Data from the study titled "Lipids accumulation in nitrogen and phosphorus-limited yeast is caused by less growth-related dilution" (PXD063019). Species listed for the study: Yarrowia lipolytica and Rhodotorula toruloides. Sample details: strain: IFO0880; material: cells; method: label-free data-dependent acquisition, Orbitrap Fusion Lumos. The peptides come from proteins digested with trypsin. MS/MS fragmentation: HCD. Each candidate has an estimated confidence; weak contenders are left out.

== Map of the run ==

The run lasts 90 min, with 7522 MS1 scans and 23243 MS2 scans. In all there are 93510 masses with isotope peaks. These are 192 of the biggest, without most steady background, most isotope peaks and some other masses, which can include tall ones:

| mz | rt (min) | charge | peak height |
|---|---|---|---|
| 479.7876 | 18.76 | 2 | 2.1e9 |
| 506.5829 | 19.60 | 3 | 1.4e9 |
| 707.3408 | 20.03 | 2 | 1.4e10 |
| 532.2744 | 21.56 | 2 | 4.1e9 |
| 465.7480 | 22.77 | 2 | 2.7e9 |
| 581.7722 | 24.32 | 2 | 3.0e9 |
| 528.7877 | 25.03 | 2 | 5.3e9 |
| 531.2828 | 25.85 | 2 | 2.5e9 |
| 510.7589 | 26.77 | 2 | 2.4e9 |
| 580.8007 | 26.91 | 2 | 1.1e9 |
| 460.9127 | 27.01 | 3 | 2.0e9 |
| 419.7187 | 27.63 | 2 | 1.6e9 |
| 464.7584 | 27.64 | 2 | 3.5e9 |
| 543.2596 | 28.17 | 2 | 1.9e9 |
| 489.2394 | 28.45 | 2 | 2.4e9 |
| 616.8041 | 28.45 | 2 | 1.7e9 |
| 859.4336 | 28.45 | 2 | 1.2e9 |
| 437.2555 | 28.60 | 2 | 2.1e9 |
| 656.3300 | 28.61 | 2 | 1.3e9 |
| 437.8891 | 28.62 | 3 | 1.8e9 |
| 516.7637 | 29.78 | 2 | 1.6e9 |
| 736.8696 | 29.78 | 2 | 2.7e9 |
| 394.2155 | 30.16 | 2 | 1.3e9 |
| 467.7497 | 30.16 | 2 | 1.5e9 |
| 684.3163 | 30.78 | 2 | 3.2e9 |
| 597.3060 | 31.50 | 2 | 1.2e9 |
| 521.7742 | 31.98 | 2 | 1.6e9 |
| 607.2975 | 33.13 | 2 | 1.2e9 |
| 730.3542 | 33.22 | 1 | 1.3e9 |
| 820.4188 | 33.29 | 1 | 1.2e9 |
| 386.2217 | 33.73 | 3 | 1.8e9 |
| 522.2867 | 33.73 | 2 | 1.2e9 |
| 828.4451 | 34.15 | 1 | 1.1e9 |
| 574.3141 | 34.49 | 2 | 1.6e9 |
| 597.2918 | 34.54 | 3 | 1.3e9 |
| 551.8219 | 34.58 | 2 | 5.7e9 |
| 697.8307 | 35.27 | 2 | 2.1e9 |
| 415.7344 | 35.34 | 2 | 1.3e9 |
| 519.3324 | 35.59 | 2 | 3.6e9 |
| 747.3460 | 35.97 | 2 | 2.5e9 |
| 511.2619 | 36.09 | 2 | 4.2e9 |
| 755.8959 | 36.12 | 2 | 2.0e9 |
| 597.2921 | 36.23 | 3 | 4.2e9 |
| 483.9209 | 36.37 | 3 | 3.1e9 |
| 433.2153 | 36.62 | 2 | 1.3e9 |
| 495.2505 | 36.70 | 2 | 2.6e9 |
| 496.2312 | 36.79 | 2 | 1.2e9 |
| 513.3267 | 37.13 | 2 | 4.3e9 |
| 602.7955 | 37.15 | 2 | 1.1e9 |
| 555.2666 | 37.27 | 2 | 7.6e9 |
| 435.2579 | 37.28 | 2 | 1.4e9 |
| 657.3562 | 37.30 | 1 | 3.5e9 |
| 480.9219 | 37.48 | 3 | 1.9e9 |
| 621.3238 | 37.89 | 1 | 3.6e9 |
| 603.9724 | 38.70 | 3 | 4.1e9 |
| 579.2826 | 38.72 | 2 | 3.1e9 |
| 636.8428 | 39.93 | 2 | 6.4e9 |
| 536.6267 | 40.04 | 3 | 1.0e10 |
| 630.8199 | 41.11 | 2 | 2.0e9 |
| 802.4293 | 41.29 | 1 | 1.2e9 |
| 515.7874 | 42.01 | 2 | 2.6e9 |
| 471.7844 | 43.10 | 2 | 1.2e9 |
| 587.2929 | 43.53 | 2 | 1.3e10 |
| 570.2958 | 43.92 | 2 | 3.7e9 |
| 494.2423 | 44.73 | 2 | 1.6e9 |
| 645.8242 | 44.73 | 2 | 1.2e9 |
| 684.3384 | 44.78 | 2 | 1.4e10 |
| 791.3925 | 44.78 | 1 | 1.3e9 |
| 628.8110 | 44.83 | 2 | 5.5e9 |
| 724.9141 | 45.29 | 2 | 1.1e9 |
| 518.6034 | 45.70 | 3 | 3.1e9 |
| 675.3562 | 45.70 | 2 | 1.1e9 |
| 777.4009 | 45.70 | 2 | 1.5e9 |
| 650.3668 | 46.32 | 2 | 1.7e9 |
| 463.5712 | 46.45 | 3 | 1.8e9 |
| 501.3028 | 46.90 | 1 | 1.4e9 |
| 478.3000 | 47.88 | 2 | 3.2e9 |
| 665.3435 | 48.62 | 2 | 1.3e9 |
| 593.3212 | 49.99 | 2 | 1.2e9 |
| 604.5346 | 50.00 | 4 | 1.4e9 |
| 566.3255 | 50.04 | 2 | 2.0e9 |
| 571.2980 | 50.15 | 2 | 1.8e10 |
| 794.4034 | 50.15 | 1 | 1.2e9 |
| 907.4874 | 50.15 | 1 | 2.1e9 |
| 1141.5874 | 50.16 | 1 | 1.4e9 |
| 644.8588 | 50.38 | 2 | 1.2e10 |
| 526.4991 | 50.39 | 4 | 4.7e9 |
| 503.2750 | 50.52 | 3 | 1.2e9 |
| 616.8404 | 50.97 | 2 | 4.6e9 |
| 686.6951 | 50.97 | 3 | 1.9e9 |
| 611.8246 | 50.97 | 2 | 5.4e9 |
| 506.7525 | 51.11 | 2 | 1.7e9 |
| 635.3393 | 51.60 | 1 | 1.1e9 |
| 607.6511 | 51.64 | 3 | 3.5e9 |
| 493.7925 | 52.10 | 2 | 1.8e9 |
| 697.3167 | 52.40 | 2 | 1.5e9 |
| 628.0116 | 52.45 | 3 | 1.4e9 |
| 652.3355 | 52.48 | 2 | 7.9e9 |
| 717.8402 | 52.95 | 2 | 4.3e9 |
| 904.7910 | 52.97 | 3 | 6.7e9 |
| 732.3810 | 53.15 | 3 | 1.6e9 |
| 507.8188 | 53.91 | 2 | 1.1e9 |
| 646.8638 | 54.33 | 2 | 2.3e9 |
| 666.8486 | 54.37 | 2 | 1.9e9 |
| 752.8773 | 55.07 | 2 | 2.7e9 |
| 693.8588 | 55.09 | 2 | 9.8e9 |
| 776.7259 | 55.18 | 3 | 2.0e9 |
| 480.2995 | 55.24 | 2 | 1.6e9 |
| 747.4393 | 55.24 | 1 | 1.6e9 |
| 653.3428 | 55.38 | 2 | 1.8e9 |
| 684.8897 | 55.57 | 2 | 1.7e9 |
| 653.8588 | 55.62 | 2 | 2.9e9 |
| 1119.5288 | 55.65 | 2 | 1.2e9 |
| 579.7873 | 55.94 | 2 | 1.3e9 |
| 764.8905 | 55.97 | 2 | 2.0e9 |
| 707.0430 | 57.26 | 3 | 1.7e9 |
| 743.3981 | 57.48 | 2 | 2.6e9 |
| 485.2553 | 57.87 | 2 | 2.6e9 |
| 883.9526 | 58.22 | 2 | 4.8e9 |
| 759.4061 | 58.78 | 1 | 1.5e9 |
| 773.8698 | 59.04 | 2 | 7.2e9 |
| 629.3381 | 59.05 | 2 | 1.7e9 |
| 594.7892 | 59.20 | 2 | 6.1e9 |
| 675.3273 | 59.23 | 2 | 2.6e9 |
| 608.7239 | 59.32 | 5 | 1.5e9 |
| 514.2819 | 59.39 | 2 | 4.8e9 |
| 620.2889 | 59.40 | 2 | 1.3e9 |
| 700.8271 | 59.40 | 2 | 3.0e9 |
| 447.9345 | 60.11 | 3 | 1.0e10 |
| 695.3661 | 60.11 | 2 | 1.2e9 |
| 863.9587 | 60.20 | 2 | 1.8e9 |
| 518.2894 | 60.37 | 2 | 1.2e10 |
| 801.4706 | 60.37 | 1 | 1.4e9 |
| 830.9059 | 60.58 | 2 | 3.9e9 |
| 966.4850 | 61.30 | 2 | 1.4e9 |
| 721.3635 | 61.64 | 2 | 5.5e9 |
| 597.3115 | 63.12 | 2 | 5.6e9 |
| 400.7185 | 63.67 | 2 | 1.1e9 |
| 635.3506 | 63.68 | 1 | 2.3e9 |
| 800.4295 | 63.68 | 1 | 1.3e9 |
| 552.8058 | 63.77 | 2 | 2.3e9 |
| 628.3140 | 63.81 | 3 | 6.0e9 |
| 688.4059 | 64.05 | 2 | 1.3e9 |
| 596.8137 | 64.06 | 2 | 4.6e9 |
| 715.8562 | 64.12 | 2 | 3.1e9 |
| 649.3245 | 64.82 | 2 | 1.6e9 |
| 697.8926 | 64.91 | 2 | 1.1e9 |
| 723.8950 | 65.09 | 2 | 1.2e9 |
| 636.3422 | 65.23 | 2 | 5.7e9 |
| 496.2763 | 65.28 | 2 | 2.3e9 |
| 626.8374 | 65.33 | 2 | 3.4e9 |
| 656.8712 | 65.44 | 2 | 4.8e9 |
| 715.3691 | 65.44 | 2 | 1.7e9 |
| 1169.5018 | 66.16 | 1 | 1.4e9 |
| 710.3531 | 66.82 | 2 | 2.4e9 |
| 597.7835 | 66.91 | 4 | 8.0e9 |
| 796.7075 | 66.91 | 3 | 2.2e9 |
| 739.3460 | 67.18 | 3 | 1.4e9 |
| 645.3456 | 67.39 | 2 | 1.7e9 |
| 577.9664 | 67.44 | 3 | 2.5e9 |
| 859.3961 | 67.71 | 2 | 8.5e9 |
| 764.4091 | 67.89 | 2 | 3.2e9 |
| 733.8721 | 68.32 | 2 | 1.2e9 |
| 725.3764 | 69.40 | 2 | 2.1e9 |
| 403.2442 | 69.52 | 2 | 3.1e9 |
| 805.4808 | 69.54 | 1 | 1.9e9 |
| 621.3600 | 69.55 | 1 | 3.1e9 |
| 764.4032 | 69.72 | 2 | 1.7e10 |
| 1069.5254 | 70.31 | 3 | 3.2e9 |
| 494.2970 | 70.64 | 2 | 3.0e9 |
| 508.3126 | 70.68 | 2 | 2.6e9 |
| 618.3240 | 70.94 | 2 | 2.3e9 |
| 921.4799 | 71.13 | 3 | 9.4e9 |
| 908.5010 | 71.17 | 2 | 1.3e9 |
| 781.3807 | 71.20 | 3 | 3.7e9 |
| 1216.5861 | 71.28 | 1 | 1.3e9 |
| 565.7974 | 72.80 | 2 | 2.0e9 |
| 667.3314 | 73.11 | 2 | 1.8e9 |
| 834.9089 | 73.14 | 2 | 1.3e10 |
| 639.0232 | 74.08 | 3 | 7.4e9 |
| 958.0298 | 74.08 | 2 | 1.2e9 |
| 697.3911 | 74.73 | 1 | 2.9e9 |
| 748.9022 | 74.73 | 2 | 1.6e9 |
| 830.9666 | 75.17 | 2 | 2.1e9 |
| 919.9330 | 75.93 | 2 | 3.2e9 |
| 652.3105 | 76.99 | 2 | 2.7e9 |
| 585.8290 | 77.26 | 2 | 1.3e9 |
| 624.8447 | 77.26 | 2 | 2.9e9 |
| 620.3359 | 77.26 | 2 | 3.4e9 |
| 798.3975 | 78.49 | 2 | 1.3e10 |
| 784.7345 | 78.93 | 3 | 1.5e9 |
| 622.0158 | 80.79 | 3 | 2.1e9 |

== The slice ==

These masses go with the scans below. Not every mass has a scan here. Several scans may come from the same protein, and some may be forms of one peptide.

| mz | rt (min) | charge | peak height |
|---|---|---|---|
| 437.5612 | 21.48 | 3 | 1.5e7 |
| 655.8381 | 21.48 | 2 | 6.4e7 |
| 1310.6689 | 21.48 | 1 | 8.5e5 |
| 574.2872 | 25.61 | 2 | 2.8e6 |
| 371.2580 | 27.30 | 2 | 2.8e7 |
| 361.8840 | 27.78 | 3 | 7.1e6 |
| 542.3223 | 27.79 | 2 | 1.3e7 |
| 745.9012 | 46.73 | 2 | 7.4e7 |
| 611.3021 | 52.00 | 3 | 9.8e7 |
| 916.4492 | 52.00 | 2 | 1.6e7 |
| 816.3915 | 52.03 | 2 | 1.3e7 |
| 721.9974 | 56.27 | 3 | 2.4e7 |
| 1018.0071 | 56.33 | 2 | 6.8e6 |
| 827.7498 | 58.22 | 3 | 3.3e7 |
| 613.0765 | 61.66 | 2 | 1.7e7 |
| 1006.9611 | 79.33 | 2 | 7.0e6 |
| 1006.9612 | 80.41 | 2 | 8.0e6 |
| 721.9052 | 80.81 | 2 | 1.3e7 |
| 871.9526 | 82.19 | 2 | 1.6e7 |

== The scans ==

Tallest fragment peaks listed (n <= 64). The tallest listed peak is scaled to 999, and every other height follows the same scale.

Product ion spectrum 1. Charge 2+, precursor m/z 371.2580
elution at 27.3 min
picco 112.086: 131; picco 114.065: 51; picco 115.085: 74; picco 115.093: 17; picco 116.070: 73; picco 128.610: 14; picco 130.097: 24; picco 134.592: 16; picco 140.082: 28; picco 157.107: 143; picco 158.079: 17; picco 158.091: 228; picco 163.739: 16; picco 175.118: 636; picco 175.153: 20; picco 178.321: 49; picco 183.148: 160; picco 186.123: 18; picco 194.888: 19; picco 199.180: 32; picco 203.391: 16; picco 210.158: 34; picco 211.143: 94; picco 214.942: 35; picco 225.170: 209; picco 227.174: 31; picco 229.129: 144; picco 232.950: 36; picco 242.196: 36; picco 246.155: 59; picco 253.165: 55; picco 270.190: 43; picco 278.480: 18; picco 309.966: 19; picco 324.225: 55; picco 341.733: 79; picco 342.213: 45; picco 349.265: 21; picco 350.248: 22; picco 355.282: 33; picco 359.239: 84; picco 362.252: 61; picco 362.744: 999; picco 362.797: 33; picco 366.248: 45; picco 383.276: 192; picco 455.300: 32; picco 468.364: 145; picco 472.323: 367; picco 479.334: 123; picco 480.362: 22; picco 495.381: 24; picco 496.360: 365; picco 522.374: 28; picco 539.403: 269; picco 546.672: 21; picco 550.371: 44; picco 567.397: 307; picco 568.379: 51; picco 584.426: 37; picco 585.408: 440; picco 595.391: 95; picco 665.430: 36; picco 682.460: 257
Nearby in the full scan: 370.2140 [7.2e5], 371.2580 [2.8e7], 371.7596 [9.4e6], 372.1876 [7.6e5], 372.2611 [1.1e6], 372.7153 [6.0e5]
Putative IDs: unassigned

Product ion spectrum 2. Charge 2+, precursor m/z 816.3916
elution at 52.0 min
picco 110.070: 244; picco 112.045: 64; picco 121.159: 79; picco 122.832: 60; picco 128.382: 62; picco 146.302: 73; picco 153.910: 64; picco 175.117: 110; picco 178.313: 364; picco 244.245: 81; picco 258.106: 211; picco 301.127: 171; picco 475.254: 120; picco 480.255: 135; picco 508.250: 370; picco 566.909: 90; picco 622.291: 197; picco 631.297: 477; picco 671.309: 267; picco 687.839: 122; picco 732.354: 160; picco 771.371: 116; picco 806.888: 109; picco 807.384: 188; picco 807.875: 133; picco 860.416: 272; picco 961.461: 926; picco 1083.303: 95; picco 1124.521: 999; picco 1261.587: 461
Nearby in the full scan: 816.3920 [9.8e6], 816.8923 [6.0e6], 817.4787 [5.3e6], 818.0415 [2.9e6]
Putative IDs:
* ADALHYTQQESAAAR [very high]
Fragment assignments: 110.070 (imm H); 175.117 (y1); 258.106 (b3); 301.127 (internal-HY); 475.254 (y5); 480.255 (a5); 508.250 (b5); 622.291 (y11-H2O^2); 631.297 (y11^2); 671.309 (b6); 687.839 (y12^2); 732.354 (y7); 807.384 (p-H2O^2); 807.875 (p-NH3^2); 860.416 (y8); 961.461 (y9); 1124.521 (y10); 1261.587 (y11)

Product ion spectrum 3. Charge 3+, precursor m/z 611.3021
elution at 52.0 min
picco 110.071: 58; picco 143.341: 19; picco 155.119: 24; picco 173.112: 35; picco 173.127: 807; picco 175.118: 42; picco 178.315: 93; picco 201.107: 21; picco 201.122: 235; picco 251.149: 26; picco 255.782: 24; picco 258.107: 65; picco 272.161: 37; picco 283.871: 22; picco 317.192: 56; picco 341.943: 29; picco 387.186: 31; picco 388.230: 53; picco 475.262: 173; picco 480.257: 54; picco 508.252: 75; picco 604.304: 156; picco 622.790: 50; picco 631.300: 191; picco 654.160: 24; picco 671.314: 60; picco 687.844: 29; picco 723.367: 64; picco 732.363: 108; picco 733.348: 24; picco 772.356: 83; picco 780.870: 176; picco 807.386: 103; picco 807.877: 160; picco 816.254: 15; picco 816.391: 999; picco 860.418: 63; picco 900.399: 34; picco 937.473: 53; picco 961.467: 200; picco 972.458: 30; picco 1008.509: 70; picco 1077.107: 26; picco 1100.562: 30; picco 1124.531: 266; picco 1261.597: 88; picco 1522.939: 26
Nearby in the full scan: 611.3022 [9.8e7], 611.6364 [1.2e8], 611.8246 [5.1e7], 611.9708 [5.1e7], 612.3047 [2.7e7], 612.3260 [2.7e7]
Against scan 2, this peptide measures about 200.12 Da heavier. The two peak together, so the shorter may have broken off the longer in the ion source. The peaks in common include scan 2's y5, y7, y8, y9, y10, y11, y11^2 and y12^2.
Putative IDs:
* SLADALHYTQQESAAAR [very high]
Fragment assignments: 110.071 (imm H); 173.127 (a2); 175.118 (y1); 201.122 (b2); 251.149 (internal-LH); 258.107 (internal-QE); 272.161 (b3); 317.192 (y3); 387.186 (b4); 388.230 (y4); 475.262 (y5); 604.304 (y6); 622.790 (y11-NH3^2); 631.300 (y11^2); 687.844 (y12^2); 723.367 (y13^2); 732.363 (y7); 772.356 (y14-NH3^2); 780.870 (y14^2); 807.386 (y15-H2O^2); 807.877 (y15-NH3^2); 816.391 (y15^2); 860.418 (y8); 961.467 (y9); 1124.531 (y10); 1261.597 (y11)

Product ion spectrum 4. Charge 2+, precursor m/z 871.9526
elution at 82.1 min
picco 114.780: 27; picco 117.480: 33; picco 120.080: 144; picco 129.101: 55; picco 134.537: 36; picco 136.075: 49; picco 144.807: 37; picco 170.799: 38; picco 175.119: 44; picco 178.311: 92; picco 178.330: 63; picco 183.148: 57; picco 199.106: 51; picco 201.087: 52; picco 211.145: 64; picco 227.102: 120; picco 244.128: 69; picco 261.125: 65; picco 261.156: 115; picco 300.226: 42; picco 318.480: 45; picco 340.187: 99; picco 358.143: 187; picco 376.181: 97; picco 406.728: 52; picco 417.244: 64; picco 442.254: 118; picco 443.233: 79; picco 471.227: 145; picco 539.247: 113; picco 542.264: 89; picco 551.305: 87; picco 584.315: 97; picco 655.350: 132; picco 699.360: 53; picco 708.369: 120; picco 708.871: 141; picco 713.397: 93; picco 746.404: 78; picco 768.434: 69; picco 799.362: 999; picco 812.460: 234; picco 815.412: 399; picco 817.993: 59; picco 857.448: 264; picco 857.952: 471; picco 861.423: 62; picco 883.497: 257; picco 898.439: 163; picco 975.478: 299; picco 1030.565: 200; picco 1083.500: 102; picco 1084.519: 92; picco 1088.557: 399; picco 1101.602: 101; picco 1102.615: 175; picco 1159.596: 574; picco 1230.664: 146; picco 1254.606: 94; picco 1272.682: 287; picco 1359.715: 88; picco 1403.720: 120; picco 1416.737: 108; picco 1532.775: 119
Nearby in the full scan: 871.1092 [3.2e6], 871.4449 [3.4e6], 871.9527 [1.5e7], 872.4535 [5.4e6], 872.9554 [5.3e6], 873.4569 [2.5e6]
Putative IDs:
* IPEMLALNDDTLLER [very high]
Fragment assignments: 175.119 (y1); 183.148 (a2); 211.145 (b2); 340.187 (b3); 358.143 (internal-PEM); 417.244 (y3); 443.233 (a4); 471.227 (b4); 542.264 (internal-PEMLA); 584.315 (b5); 655.350 (b6); 746.404 (y6); 768.434 (b7); 815.412 (y14^2); 975.478 (y8); 1088.557 (y9); 1159.596 (y10); 1272.682 (y11); 1403.720 (y12); 1532.775 (y13)

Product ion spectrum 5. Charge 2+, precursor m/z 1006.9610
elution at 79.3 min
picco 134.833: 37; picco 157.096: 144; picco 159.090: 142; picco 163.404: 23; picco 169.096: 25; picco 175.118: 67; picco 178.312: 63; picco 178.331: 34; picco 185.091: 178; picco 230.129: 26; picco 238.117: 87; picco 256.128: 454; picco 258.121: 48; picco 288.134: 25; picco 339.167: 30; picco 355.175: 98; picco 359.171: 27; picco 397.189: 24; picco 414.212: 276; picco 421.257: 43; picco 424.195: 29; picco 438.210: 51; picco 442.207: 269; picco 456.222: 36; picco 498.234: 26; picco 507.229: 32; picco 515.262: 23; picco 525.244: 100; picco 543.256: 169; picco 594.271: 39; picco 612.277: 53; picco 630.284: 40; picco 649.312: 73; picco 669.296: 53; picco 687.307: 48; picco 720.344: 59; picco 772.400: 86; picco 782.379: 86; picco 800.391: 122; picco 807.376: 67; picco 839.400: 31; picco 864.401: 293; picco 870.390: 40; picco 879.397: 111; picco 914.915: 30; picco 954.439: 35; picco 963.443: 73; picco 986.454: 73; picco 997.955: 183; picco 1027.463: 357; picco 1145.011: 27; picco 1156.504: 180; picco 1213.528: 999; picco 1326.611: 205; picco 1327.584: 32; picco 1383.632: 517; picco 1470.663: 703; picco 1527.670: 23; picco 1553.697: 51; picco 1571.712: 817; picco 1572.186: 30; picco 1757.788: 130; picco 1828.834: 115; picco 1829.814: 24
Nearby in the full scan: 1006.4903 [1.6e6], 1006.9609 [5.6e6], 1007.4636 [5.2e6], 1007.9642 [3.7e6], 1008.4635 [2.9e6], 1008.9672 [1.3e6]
Putative IDs:
* SPAWTSGLGEYGSAC[Nethylmaleimide]FVR [very high]
Fragment assignments: 157.096 (a2); 159.090 (imm W); 169.096 (internal-PA); 175.118 (y1); 185.091 (b2); 230.129 (internal-AW-CO); 238.117 (b3-H2O); 256.128 (b3); 258.121 (internal-AW); 288.134 (internal-WT); 355.175 (internal-PAW); 359.171 (internal-AWT); 414.212 (a4); 421.257 (y3); 424.195 (b4-H2O); 442.207 (b4); 456.222 (internal-PAWT); 515.262 (a5); 525.244 (b5-H2O); 543.256 (b5); 612.277 (b6-H2O); 630.284 (b6); 649.312 (y4); 669.296 (b7-H2O); 687.307 (b7); 720.344 (y5); 772.400 (a8); 782.379 (b8-H2O); 800.391 (b8); 807.376 (y6); 839.400 (b9-H2O); 864.401 (y7); 870.390 (y15-H2O^2); 879.397 (y15^2); 914.915 (y16^2); 954.439 (y17-H2O^2); 963.443 (y17^2); 986.454 (b10); 997.955 (p-H2O^2); 1027.463 (y8); 1156.504 (y9); 1213.528 (y10); 1326.611 (y11); 1383.632 (y12); 1470.663 (y13); 1553.697 (y14-H2O); 1571.712 (y14); 1757.788 (y15); 1828.834 (y16)

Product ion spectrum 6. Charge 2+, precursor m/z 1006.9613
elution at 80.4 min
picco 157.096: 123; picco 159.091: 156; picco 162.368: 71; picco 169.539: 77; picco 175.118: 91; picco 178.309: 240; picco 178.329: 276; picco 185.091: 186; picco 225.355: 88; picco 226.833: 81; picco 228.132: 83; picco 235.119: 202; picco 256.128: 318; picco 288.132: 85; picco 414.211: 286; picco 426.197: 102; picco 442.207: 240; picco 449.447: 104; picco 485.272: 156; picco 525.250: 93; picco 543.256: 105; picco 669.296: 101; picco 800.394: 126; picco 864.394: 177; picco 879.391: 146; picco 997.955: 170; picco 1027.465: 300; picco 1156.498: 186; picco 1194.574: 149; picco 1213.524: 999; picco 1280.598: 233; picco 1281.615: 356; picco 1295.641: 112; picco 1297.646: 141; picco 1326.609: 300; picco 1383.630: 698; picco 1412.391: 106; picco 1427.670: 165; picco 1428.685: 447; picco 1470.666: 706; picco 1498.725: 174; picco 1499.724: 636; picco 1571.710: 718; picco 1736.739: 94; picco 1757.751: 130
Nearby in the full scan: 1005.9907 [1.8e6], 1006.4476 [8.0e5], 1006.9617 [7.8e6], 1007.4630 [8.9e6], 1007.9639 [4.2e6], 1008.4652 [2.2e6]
The same precursor as scan 5. The peaks in common include scan 5's y8, y9, y10, y11, y12, y13, y14 and y15^2.
Putative IDs:
* SPAWTSGLGEYGSAC[Nethylmaleimide]FVR [very high]
Fragment assignments: 157.096 (a2); 159.091 (imm W); 175.118 (y1); 185.091 (b2); 228.132 (a3); 256.128 (b3); 288.132 (internal-WT); 414.211 (a4); 442.207 (b4); 525.250 (b5-H2O); 543.256 (b5); 669.296 (b7-H2O); 800.394 (b8); 864.394 (y7); 879.391 (y15^2); 997.955 (p-H2O^2); 1027.465 (y8); 1156.498 (y9); 1213.524 (y10); 1326.609 (y11); 1383.630 (y12); 1470.666 (y13); 1571.710 (y14)

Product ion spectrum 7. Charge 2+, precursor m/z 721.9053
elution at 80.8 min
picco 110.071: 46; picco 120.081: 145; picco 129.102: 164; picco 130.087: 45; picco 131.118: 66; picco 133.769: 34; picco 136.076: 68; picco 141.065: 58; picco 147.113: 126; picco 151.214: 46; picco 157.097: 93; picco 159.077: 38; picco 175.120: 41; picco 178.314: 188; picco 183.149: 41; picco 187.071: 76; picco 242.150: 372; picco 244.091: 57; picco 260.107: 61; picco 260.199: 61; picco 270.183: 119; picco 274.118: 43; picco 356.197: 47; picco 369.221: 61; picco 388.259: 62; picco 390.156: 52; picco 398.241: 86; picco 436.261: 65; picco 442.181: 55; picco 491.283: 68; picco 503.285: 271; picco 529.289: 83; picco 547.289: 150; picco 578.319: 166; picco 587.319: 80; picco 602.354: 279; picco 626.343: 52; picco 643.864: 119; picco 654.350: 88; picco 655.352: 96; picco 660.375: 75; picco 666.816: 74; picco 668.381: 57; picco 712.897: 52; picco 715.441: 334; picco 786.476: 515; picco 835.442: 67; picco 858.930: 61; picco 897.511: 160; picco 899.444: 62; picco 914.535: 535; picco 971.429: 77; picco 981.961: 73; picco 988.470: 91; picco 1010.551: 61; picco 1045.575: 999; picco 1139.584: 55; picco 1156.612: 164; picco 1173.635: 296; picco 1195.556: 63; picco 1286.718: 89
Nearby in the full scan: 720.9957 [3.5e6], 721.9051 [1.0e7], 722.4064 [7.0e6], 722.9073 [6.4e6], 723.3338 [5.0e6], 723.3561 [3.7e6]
Putative IDs:
* GVLQMQALVDQLK [very high]
Fragment assignments: 129.102 (a2); 130.087 (y1-NH3); 147.113 (y1); 157.097 (b2); 242.150 (internal-LQ); 260.107 (internal-QM); 260.199 (y2); 270.183 (b3); 388.259 (y3); 398.241 (b4); 503.285 (y4); 578.319 (y10-H2O^2); 587.319 (y10^2); 602.354 (y5); 643.864 (y11^2); 712.897 (p-H2O^2); 715.441 (y6); 786.476 (y7); 897.511 (y8-NH3); 914.535 (y8); 1045.575 (y9); 1156.612 (y10-NH3); 1173.635 (y10); 1286.718 (y11)

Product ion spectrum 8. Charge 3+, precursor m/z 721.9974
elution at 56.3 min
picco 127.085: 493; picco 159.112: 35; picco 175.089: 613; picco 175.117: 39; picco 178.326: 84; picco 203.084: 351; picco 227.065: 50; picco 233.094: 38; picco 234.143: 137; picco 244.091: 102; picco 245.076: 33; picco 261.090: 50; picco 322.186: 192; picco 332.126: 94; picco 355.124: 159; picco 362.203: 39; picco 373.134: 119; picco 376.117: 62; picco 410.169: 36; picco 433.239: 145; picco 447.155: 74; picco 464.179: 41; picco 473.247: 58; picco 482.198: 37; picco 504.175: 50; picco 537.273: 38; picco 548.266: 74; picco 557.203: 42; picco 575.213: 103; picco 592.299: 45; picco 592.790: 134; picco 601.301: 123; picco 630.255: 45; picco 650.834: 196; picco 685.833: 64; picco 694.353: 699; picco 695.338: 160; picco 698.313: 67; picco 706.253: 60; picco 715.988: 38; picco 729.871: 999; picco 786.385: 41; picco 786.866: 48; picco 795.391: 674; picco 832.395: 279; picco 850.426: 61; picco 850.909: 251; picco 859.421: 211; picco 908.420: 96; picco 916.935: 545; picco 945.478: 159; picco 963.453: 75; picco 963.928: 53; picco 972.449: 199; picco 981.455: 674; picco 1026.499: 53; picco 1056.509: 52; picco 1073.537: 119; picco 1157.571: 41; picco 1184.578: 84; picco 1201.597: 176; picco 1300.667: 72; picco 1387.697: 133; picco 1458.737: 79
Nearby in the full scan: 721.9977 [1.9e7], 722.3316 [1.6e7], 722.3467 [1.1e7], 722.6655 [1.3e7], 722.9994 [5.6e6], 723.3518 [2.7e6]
Putative IDs:
* AMEDQMASVQQLHFDAQSK [very high]
Fragment assignments: 175.089 (a2); 203.084 (b2); 227.065 (internal-ED-H2O); 233.094 (internal-ME-CO); 234.143 (y2); 244.091 (internal-DQ); 245.076 (internal-ED); 261.090 (internal-ME); 332.126 (b3); 355.124 (internal-EDQ-H2O); 362.203 (y3); 373.134 (internal-EDQ); 376.117 (internal-MED); 433.239 (y4); 447.155 (b4); 473.247 (y8^2); 504.175 (internal-MEDQ); 537.273 (y9^2); 548.266 (y5); 557.203 (b5-H2O); 575.213 (b5); 592.299 (y10-H2O^2); 592.790 (y10-NH3^2); 601.301 (y10^2); 650.834 (y11^2); 685.833 (y12-NH3^2); 694.353 (y12^2); 695.338 (y6); 706.253 (b6); 715.988 (p-H2O^3); 729.871 (y13^2); 786.385 (y14-H2O^2); 795.391 (y14^2); 832.395 (y7); 850.909 (y15-NH3^2); 859.421 (y15^2); 908.420 (y16-NH3^2); 916.935 (y16^2); 945.478 (y8); 972.449 (y17-H2O^2); 981.455 (y17^2); 1056.509 (y9-NH3); 1073.537 (y9); 1184.578 (y10-NH3); 1201.597 (y10); 1300.667 (y11); 1387.697 (y12); 1458.737 (y13)

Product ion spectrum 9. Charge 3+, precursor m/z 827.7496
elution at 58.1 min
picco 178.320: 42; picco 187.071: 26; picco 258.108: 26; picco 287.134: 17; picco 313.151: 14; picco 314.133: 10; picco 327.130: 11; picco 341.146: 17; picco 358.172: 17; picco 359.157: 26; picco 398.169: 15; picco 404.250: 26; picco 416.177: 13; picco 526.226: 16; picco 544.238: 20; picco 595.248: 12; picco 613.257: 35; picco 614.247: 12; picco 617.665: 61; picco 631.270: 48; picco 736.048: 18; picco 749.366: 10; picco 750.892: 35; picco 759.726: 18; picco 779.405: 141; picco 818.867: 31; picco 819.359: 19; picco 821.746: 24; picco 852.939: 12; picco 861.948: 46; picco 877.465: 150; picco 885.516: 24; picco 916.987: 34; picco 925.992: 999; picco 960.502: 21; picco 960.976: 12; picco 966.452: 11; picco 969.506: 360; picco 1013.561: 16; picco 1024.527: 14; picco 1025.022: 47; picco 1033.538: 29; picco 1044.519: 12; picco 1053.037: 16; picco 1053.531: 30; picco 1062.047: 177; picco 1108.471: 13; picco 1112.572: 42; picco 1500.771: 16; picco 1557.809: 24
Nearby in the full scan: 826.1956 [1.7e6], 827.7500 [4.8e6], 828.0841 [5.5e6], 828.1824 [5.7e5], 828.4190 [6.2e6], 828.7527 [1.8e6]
Putative IDs:
* ADATGQSPPVGPGGFEQPLRDSGLK [very high]
Fragment assignments: 187.071 (b2); 258.108 (b3); 287.134 (internal-TGQ); 313.151 (internal-QSP); 341.146 (b4-H2O); 358.172 (internal-ATGQ); 359.157 (b4); 398.169 (b5-H2O); 404.250 (y4); 416.177 (b5); 526.226 (b6-H2O); 544.238 (b6); 613.257 (b7-H2O); 614.247 (b7-NH3); 631.270 (b7); 750.892 (y14^2); 779.405 (y15^2); 821.746 (p-H2O^3); 877.465 (y17^2); 885.516 (y8); 916.987 (y18-H2O^2); 925.992 (y18^2); 960.502 (y19-H2O^2); 969.506 (y19^2); 1024.527 (y20-H2O^2); 1025.022 (y20-NH3^2); 1033.538 (y20^2); 1053.037 (y21-H2O^2); 1053.531 (y21-NH3^2); 1062.047 (y21^2); 1112.572 (y22^2); 1500.771 (y14); 1557.809 (y15)

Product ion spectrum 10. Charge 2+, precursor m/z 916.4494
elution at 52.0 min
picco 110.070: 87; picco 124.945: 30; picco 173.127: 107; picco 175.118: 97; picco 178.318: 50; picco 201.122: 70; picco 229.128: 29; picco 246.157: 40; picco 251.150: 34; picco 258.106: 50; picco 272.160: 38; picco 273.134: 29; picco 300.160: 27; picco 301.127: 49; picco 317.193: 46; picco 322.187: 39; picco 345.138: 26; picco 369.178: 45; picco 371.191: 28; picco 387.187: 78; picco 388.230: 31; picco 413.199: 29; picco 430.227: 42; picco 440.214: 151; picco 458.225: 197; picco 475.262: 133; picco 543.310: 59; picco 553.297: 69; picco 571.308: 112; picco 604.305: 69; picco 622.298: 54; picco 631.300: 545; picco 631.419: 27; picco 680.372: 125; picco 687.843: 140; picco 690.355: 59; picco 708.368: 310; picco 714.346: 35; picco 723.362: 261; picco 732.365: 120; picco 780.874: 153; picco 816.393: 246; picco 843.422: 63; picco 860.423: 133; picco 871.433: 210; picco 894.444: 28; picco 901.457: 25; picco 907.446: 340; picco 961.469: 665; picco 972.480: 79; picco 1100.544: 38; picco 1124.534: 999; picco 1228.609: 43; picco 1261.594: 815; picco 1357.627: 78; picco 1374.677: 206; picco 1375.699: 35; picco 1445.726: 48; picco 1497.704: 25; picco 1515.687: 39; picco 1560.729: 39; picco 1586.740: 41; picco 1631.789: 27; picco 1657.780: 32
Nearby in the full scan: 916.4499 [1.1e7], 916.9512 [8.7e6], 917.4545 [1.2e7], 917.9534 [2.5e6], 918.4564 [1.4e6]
Same neutral mass as scan 3, in a different charge state and at about the same time. Shared peaks include that scan's y9, y10, y11, y11^2, y12^2, y13^2, y14^2 and y15^2.
Putative IDs:
* SLADALHYTQQESAAAR [very high]
Fragment assignments: 110.070 (imm H); 173.127 (a2); 175.118 (y1); 201.122 (b2); 229.128 (y2-NH3); 246.157 (y2); 251.150 (internal-LH); 272.160 (b3); 273.134 (internal-HY-CO); 301.127 (internal-HY); 317.193 (y3); 322.187 (internal-ALH); 345.138 (internal-QES); 369.178 (b4-H2O); 371.191 (internal-LADA); 387.187 (b4); 388.230 (y4); 430.227 (a5); 440.214 (b5-H2O); 458.225 (b5); 475.262 (y5); 543.310 (a6); 553.297 (b6-H2O); 571.308 (b6); 604.305 (y6); 622.298 (y11-H2O^2); 631.300 (y11^2); 680.372 (a7); 687.843 (y12^2); 690.355 (b7-H2O); 708.368 (b7); 714.346 (y7-H2O); 723.362 (y13^2); 732.365 (y7); 780.874 (y14^2); 816.393 (y15^2); 860.423 (y8); 871.433 (b8); 907.446 (p-H2O^2); 961.469 (y9); 972.480 (b9); 1100.544 (b10); 1124.534 (y10); 1228.609 (b11); 1261.594 (y11); 1357.627 (b12); 1374.677 (y12); 1445.726 (y13); 1497.704 (b14-H2O); 1560.729 (y14); 1586.740 (b15); 1631.789 (y15); 1657.780 (b16)

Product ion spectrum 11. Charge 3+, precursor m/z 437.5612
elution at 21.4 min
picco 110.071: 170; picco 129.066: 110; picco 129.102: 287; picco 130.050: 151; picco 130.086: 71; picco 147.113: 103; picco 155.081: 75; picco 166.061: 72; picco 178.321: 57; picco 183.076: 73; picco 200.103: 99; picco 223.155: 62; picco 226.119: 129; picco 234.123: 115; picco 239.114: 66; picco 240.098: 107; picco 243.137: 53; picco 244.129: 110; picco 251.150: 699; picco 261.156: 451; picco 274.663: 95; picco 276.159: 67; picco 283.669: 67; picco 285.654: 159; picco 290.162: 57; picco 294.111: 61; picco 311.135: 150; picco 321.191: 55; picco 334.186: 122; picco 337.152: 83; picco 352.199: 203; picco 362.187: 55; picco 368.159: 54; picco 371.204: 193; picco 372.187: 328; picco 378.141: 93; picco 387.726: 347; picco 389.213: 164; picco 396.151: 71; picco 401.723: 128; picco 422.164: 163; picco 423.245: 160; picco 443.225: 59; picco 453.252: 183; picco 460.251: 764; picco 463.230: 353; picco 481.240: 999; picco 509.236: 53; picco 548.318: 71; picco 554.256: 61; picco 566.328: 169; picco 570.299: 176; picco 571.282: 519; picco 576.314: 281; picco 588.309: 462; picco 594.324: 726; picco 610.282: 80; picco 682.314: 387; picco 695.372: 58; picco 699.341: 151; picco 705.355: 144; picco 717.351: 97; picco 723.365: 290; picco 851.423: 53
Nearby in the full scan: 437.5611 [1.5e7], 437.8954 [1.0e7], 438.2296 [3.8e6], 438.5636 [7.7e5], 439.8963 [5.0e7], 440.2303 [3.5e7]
Putative IDs:
* LHTELEQAQNK [very high]
Fragment assignments: 110.071 (imm H); 129.102 (y1-H2O); 130.086 (y1-NH3); 147.113 (y1); 200.103 (internal-QA); 223.155 (a2); 239.114 (internal-HT); 244.129 (y2-NH3); 251.150 (b2); 261.156 (y2); 334.186 (b3-H2O); 352.199 (b3); 362.187 (b6^2); 371.204 (y3-H2O); 372.187 (y3-NH3); 389.213 (y3); 443.225 (y4-NH3); 460.251 (y4); 463.230 (b4-H2O); 481.240 (b4); 566.328 (a5); 571.282 (y5-NH3); 576.314 (b5-H2O); 588.309 (y5); 594.324 (b5); 695.372 (a6); 699.341 (y6-H2O); 705.355 (b6-H2O); 717.351 (y6); 723.365 (b6); 851.423 (b7)

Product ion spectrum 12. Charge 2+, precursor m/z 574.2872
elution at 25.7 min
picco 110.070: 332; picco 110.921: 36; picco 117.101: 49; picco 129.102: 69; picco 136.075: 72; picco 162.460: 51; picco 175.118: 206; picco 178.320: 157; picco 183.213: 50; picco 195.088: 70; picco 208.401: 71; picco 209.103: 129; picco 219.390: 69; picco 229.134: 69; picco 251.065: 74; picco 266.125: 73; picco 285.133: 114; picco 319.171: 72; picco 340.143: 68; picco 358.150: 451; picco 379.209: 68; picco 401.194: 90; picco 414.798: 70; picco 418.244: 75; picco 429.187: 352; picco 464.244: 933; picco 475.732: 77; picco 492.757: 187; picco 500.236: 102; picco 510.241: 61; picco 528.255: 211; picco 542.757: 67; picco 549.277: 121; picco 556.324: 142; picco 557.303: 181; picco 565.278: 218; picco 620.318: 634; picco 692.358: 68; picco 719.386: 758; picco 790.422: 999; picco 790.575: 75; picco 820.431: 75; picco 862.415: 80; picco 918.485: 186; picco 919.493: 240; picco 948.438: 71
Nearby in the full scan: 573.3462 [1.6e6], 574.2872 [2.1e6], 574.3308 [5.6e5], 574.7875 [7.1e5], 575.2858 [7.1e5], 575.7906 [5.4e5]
Putative IDs:
* YGHAVAMVGSR [very high]
Fragment assignments: 110.070 (imm H); 136.075 (imm Y); 175.118 (y1); 195.088 (internal-GH); 209.103 (internal-HA); 266.125 (internal-GHA); 319.171 (y3); 340.143 (b3-H2O); 358.150 (b3); 379.209 (internal-HAVA); 401.194 (a4); 418.244 (y4); 429.187 (b4); 464.244 (y9^2); 492.757 (y10^2); 510.241 (b5-H2O); 528.255 (b5); 549.277 (y5); 565.278 (p-H2O^2); 620.318 (y6); 719.386 (y7); 790.422 (y8)

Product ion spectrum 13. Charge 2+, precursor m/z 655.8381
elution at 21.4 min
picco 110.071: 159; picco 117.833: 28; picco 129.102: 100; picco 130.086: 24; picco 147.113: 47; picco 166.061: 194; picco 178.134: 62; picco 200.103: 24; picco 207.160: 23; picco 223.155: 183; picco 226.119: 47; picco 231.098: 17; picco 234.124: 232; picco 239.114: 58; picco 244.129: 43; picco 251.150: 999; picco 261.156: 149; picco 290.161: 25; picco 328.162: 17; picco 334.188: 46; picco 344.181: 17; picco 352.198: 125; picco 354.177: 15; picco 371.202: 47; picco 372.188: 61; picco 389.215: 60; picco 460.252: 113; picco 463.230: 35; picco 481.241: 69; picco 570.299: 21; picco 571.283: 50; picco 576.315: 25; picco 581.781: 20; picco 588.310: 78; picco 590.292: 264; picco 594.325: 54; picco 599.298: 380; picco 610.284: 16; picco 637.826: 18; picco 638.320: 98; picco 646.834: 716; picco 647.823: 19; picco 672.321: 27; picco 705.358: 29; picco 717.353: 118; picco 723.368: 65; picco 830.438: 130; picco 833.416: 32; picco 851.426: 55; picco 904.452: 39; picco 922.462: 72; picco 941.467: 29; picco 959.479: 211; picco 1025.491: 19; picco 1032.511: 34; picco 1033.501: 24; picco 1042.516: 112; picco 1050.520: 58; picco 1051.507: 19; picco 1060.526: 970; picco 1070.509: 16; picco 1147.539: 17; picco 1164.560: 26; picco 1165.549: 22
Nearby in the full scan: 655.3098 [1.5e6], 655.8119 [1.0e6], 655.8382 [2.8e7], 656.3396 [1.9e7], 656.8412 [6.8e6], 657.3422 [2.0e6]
The same neutral mass as scan 11, in a different charge state and at about the same time. Shared peaks include that scan's b6, b7, y1, y2, y3, y4, y5 and y6.
Putative IDs:
* LHTELEQAQNK [very high]
Fragment assignments: 110.071 (imm H); 129.102 (y1-H2O); 130.086 (y1-NH3); 147.113 (y1); 200.103 (internal-QA); 223.155 (a2); 231.098 (internal-TE); 239.114 (internal-HT); 244.129 (y2-NH3); 251.150 (b2); 261.156 (y2); 328.162 (internal-QAQ); 334.188 (b3-H2O); 344.181 (internal-TEL); 352.198 (b3); 371.202 (y3-H2O); 372.188 (y3-NH3); 389.215 (y3); 460.252 (y4); 463.230 (b4-H2O); 481.241 (b4); 571.283 (y5-NH3); 576.315 (b5-H2O); 588.310 (y5); 590.292 (y10-H2O^2); 594.325 (b5); 599.298 (y10^2); 646.834 (p-H2O^2); 705.358 (b6-H2O); 717.353 (y6); 723.368 (b6); 830.438 (y7); 833.416 (b7-H2O); 851.426 (b7); 904.452 (b8-H2O); 922.462 (b8); 941.467 (y8-H2O); 959.479 (y8); 1032.511 (b9-H2O); 1033.501 (b9-NH3); 1042.516 (y9-H2O); 1050.520 (b9); 1060.526 (y9); 1147.539 (b10-NH3); 1164.560 (b10)

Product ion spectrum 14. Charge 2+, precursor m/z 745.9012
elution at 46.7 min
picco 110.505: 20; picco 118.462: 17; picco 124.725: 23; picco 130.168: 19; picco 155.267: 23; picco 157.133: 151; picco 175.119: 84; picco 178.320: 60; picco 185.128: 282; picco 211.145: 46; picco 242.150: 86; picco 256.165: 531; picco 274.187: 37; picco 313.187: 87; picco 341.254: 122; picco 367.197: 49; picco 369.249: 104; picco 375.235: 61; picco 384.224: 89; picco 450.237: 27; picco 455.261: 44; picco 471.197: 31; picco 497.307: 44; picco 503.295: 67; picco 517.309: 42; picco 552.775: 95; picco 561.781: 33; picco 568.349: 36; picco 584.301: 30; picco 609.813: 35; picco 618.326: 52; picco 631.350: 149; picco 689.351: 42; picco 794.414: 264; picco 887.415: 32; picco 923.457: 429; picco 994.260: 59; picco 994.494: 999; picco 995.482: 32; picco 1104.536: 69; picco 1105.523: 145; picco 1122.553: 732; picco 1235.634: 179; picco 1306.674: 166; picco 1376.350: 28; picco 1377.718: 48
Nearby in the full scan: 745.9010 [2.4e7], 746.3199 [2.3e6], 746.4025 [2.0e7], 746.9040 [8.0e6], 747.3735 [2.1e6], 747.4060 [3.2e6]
Putative IDs:
* IAALQAEYQQTVR [very high]
Fragment assignments: 157.133 (a2); 175.119 (y1); 185.128 (b2); 242.150 (internal-LQ); 256.165 (b3); 274.187 (y2); 313.187 (internal-ALQ); 341.254 (a4); 369.249 (b4); 375.235 (y3); 384.224 (internal-AALQ); 497.307 (b5); 503.295 (y4); 552.775 (y9-H2O^2); 561.781 (y9^2); 568.349 (b6); 609.813 (y10-NH3^2); 618.326 (y10^2); 631.350 (y5); 689.351 (y12^2); 794.414 (y6); 923.457 (y7); 994.494 (y8); 1104.536 (y9-H2O); 1105.523 (y9-NH3); 1122.553 (y9); 1235.634 (y10); 1306.674 (y11); 1377.718 (y12)

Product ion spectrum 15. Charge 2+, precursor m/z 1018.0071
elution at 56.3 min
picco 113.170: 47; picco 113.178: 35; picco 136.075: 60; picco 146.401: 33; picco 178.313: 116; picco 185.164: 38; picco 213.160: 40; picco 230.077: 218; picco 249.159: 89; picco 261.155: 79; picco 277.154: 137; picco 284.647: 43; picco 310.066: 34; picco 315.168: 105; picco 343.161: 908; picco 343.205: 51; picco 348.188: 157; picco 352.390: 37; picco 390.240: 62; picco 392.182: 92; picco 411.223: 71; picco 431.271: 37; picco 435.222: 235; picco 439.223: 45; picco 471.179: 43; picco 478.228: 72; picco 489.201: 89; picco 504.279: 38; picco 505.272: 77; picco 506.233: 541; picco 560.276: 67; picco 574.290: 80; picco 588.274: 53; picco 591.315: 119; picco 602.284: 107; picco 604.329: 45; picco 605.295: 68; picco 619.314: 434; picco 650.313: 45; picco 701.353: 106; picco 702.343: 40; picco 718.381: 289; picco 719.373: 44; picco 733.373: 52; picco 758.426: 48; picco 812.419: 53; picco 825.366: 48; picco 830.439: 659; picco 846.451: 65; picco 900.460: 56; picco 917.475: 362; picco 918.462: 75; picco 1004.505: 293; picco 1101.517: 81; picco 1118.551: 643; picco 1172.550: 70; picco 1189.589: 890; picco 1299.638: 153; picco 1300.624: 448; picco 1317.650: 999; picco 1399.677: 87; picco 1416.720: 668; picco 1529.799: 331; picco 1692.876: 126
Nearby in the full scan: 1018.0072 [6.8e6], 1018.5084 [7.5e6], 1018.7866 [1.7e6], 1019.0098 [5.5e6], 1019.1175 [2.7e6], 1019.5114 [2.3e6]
Putative IDs:
* NDLYLVQANSSPNLASSGGK [very high]
Fragment assignments: 136.075 (imm Y); 185.164 (internal-LV-CO); 213.160 (internal-LV); 230.077 (b2); 249.159 (internal-LY-CO); 261.155 (y3); 277.154 (internal-LY); 315.168 (a3); 343.161 (b3); 348.188 (y4); 390.240 (internal-LYL); 392.182 (internal-DLY); 435.222 (y5); 478.228 (a4); 489.201 (b4-NH3); 506.233 (b4); 591.315 (a5); 602.284 (b5-NH3); 619.314 (b5); 650.313 (y14-H2O^2); 701.353 (b6-NH3); 718.381 (b6); 733.373 (y8); 812.419 (y9-H2O); 830.439 (y9); 846.451 (b7); 900.460 (b8-NH3); 917.475 (b8); 1004.505 (y11); 1101.517 (b10-NH3); 1118.551 (b10); 1172.550 (y13-NH3); 1189.589 (y13); 1299.638 (y14-H2O); 1300.624 (y14-NH3); 1317.650 (y14); 1399.677 (y15-NH3); 1416.720 (y15); 1529.799 (y16); 1692.876 (y17)

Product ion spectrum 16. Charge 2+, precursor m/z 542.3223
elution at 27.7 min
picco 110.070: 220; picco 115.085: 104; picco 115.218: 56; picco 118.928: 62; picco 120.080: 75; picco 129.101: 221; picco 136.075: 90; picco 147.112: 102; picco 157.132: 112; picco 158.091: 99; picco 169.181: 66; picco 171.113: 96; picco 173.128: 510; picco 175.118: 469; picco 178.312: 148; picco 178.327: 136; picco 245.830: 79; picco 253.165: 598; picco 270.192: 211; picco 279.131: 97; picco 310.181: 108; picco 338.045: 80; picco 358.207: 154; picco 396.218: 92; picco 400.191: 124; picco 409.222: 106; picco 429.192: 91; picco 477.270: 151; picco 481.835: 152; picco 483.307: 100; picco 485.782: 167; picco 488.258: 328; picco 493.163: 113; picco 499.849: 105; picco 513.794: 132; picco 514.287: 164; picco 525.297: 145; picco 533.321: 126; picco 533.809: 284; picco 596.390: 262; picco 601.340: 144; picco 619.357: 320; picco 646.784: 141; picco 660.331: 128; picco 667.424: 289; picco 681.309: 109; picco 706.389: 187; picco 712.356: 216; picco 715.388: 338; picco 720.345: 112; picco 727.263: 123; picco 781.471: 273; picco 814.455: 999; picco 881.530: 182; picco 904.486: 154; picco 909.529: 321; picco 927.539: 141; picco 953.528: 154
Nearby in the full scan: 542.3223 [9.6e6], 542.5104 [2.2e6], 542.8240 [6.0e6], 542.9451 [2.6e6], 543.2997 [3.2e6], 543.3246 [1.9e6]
Putative IDs:
* IRVNIANQR [very high]
Fragment assignments: 158.091 (y1-NH3); 175.118 (y1); 253.165 (b2-NH3); 270.192 (b2); 400.191 (y3-NH3); 477.270 (y8-NH3^2); 483.307 (b4); 485.782 (y8^2); 488.258 (y4); 533.321 (p-H2O^2); 533.809 (p-NH3^2); 596.390 (b5); 601.340 (y5); 667.424 (b6); 715.388 (y6); 781.471 (b7); 814.455 (y7); 881.530 (a8); 909.529 (b8); 953.528 (y8-NH3)

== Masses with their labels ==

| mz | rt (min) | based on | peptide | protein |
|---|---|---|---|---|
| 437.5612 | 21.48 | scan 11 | LHTELEQAQNK | Cell polarity protein, Tea1 (A0A0K3CDX1) |
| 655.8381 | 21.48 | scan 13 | LHTELEQAQNK | Cell polarity protein, Tea1 (A0A0K3CDX1) |
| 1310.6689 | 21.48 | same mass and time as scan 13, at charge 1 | LHTELEQAQNK | Cell polarity protein, Tea1 (A0A0K3CDX1) |
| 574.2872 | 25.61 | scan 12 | YGHAVAMVGSR | Cell polarity protein, Tea1 (A0A0K3CDX1) |
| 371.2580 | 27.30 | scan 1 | unknown | - |
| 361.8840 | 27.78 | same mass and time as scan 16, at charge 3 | IRVNIANQR | FGENESH: predicted gene_11.96 protein (A0A0K3CJ98) |
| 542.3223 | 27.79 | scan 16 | IRVNIANQR | FGENESH: predicted gene_11.96 protein (A0A0K3CJ98) |
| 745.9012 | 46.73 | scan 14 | IAALQAEYQQTVR | Cell polarity protein, Tea1 (A0A0K3CDX1) |
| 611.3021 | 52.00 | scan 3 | SLADALHYTQQESAAAR | BY PROTMAP: gi|472586274|gb|EMS23802.1| heat shock transcription factor [Rhodosporidium toruloides NP11] gi|647397640|emb|CDR40844.1| RHTO0S05e07866g1_1 [Rhodosporidium toruloides] (A0A0K3CMF8) |
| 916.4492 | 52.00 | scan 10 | SLADALHYTQQESAAAR | BY PROTMAP: gi|472586274|gb|EMS23802.1| heat shock transcription factor [Rhodosporidium toruloides NP11] gi|647397640|emb|CDR40844.1| RHTO0S05e07866g1_1 [Rhodosporidium toruloides] (A0A0K3CMF8) |
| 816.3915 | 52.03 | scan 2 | ADALHYTQQESAAAR | BY PROTMAP: gi|472586274|gb|EMS23802.1| heat shock transcription factor [Rhodosporidium toruloides NP11] gi|647397640|emb|CDR40844.1| RHTO0S05e07866g1_1 [Rhodosporidium toruloides] (A0A0K3CMF8) |
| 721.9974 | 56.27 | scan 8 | AMEDQMASVQQLHFDAQSK | Cell polarity protein, Tea1 (A0A0K3CDX1) |
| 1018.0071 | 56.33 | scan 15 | NDLYLVQANSSPNLASSGGK | Cell polarity protein, Tea1 (A0A0K3CDX1) |
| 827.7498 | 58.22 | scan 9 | ADATGQSPPVGPGGFEQPLRDSGLK | Cell polarity protein, Tea1 (A0A0K3CDX1) |
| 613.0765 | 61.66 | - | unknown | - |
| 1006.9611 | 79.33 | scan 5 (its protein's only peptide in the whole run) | SPAWTSGLGEYGSAC[Nethylmaleimide]FVR | Proteophosphoglycan 5 (A0A0K3CHW7) (rests on one peptide) |
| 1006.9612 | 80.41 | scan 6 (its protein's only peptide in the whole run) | SPAWTSGLGEYGSAC[Nethylmaleimide]FVR | Proteophosphoglycan 5 (A0A0K3CHW7) (rests on one peptide) |
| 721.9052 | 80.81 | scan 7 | GVLQMQALVDQLK | Uncharacterized protein (A0A2T0A0L4) |
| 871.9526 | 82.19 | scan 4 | IPEMLALNDDTLLER | Uncharacterized protein (A0A2T0A0L4) |

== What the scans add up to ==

- Scans 2, 3 and 10: 2 peptides of BY PROTMAP: gi|472586274|gb|EMS23802.1| heat shock transcription factor [Rhodosporidium toruloides NP11] gi|647397640|emb|CDR40844.1| RHTO0S05e07866g1_1 [Rhodosporidium toruloides] (FGENESH: predicted gene_12.184, A0A0K3CMF8). These scans cover residues 400-416 of its 638 residues.
- Scans 4 and 7: 2 peptides of Uncharacterized protein (AAT19DRAFT_10426, A0A2T0A0L4). These scans cover residues 327-341 and 439-451 of its 950 residues.
- Scans 8, 9, 11, 12, 13, 14 and 15: 6 peptides of Cell polarity protein, Tea1 (FGENESH: predicted gene_5.529, A0A0K3CDX1). These scans cover residues 19-43, 189-208, 285-295, 1090-1108, 1358-1370 and 1443-1453 of its 1533 residues.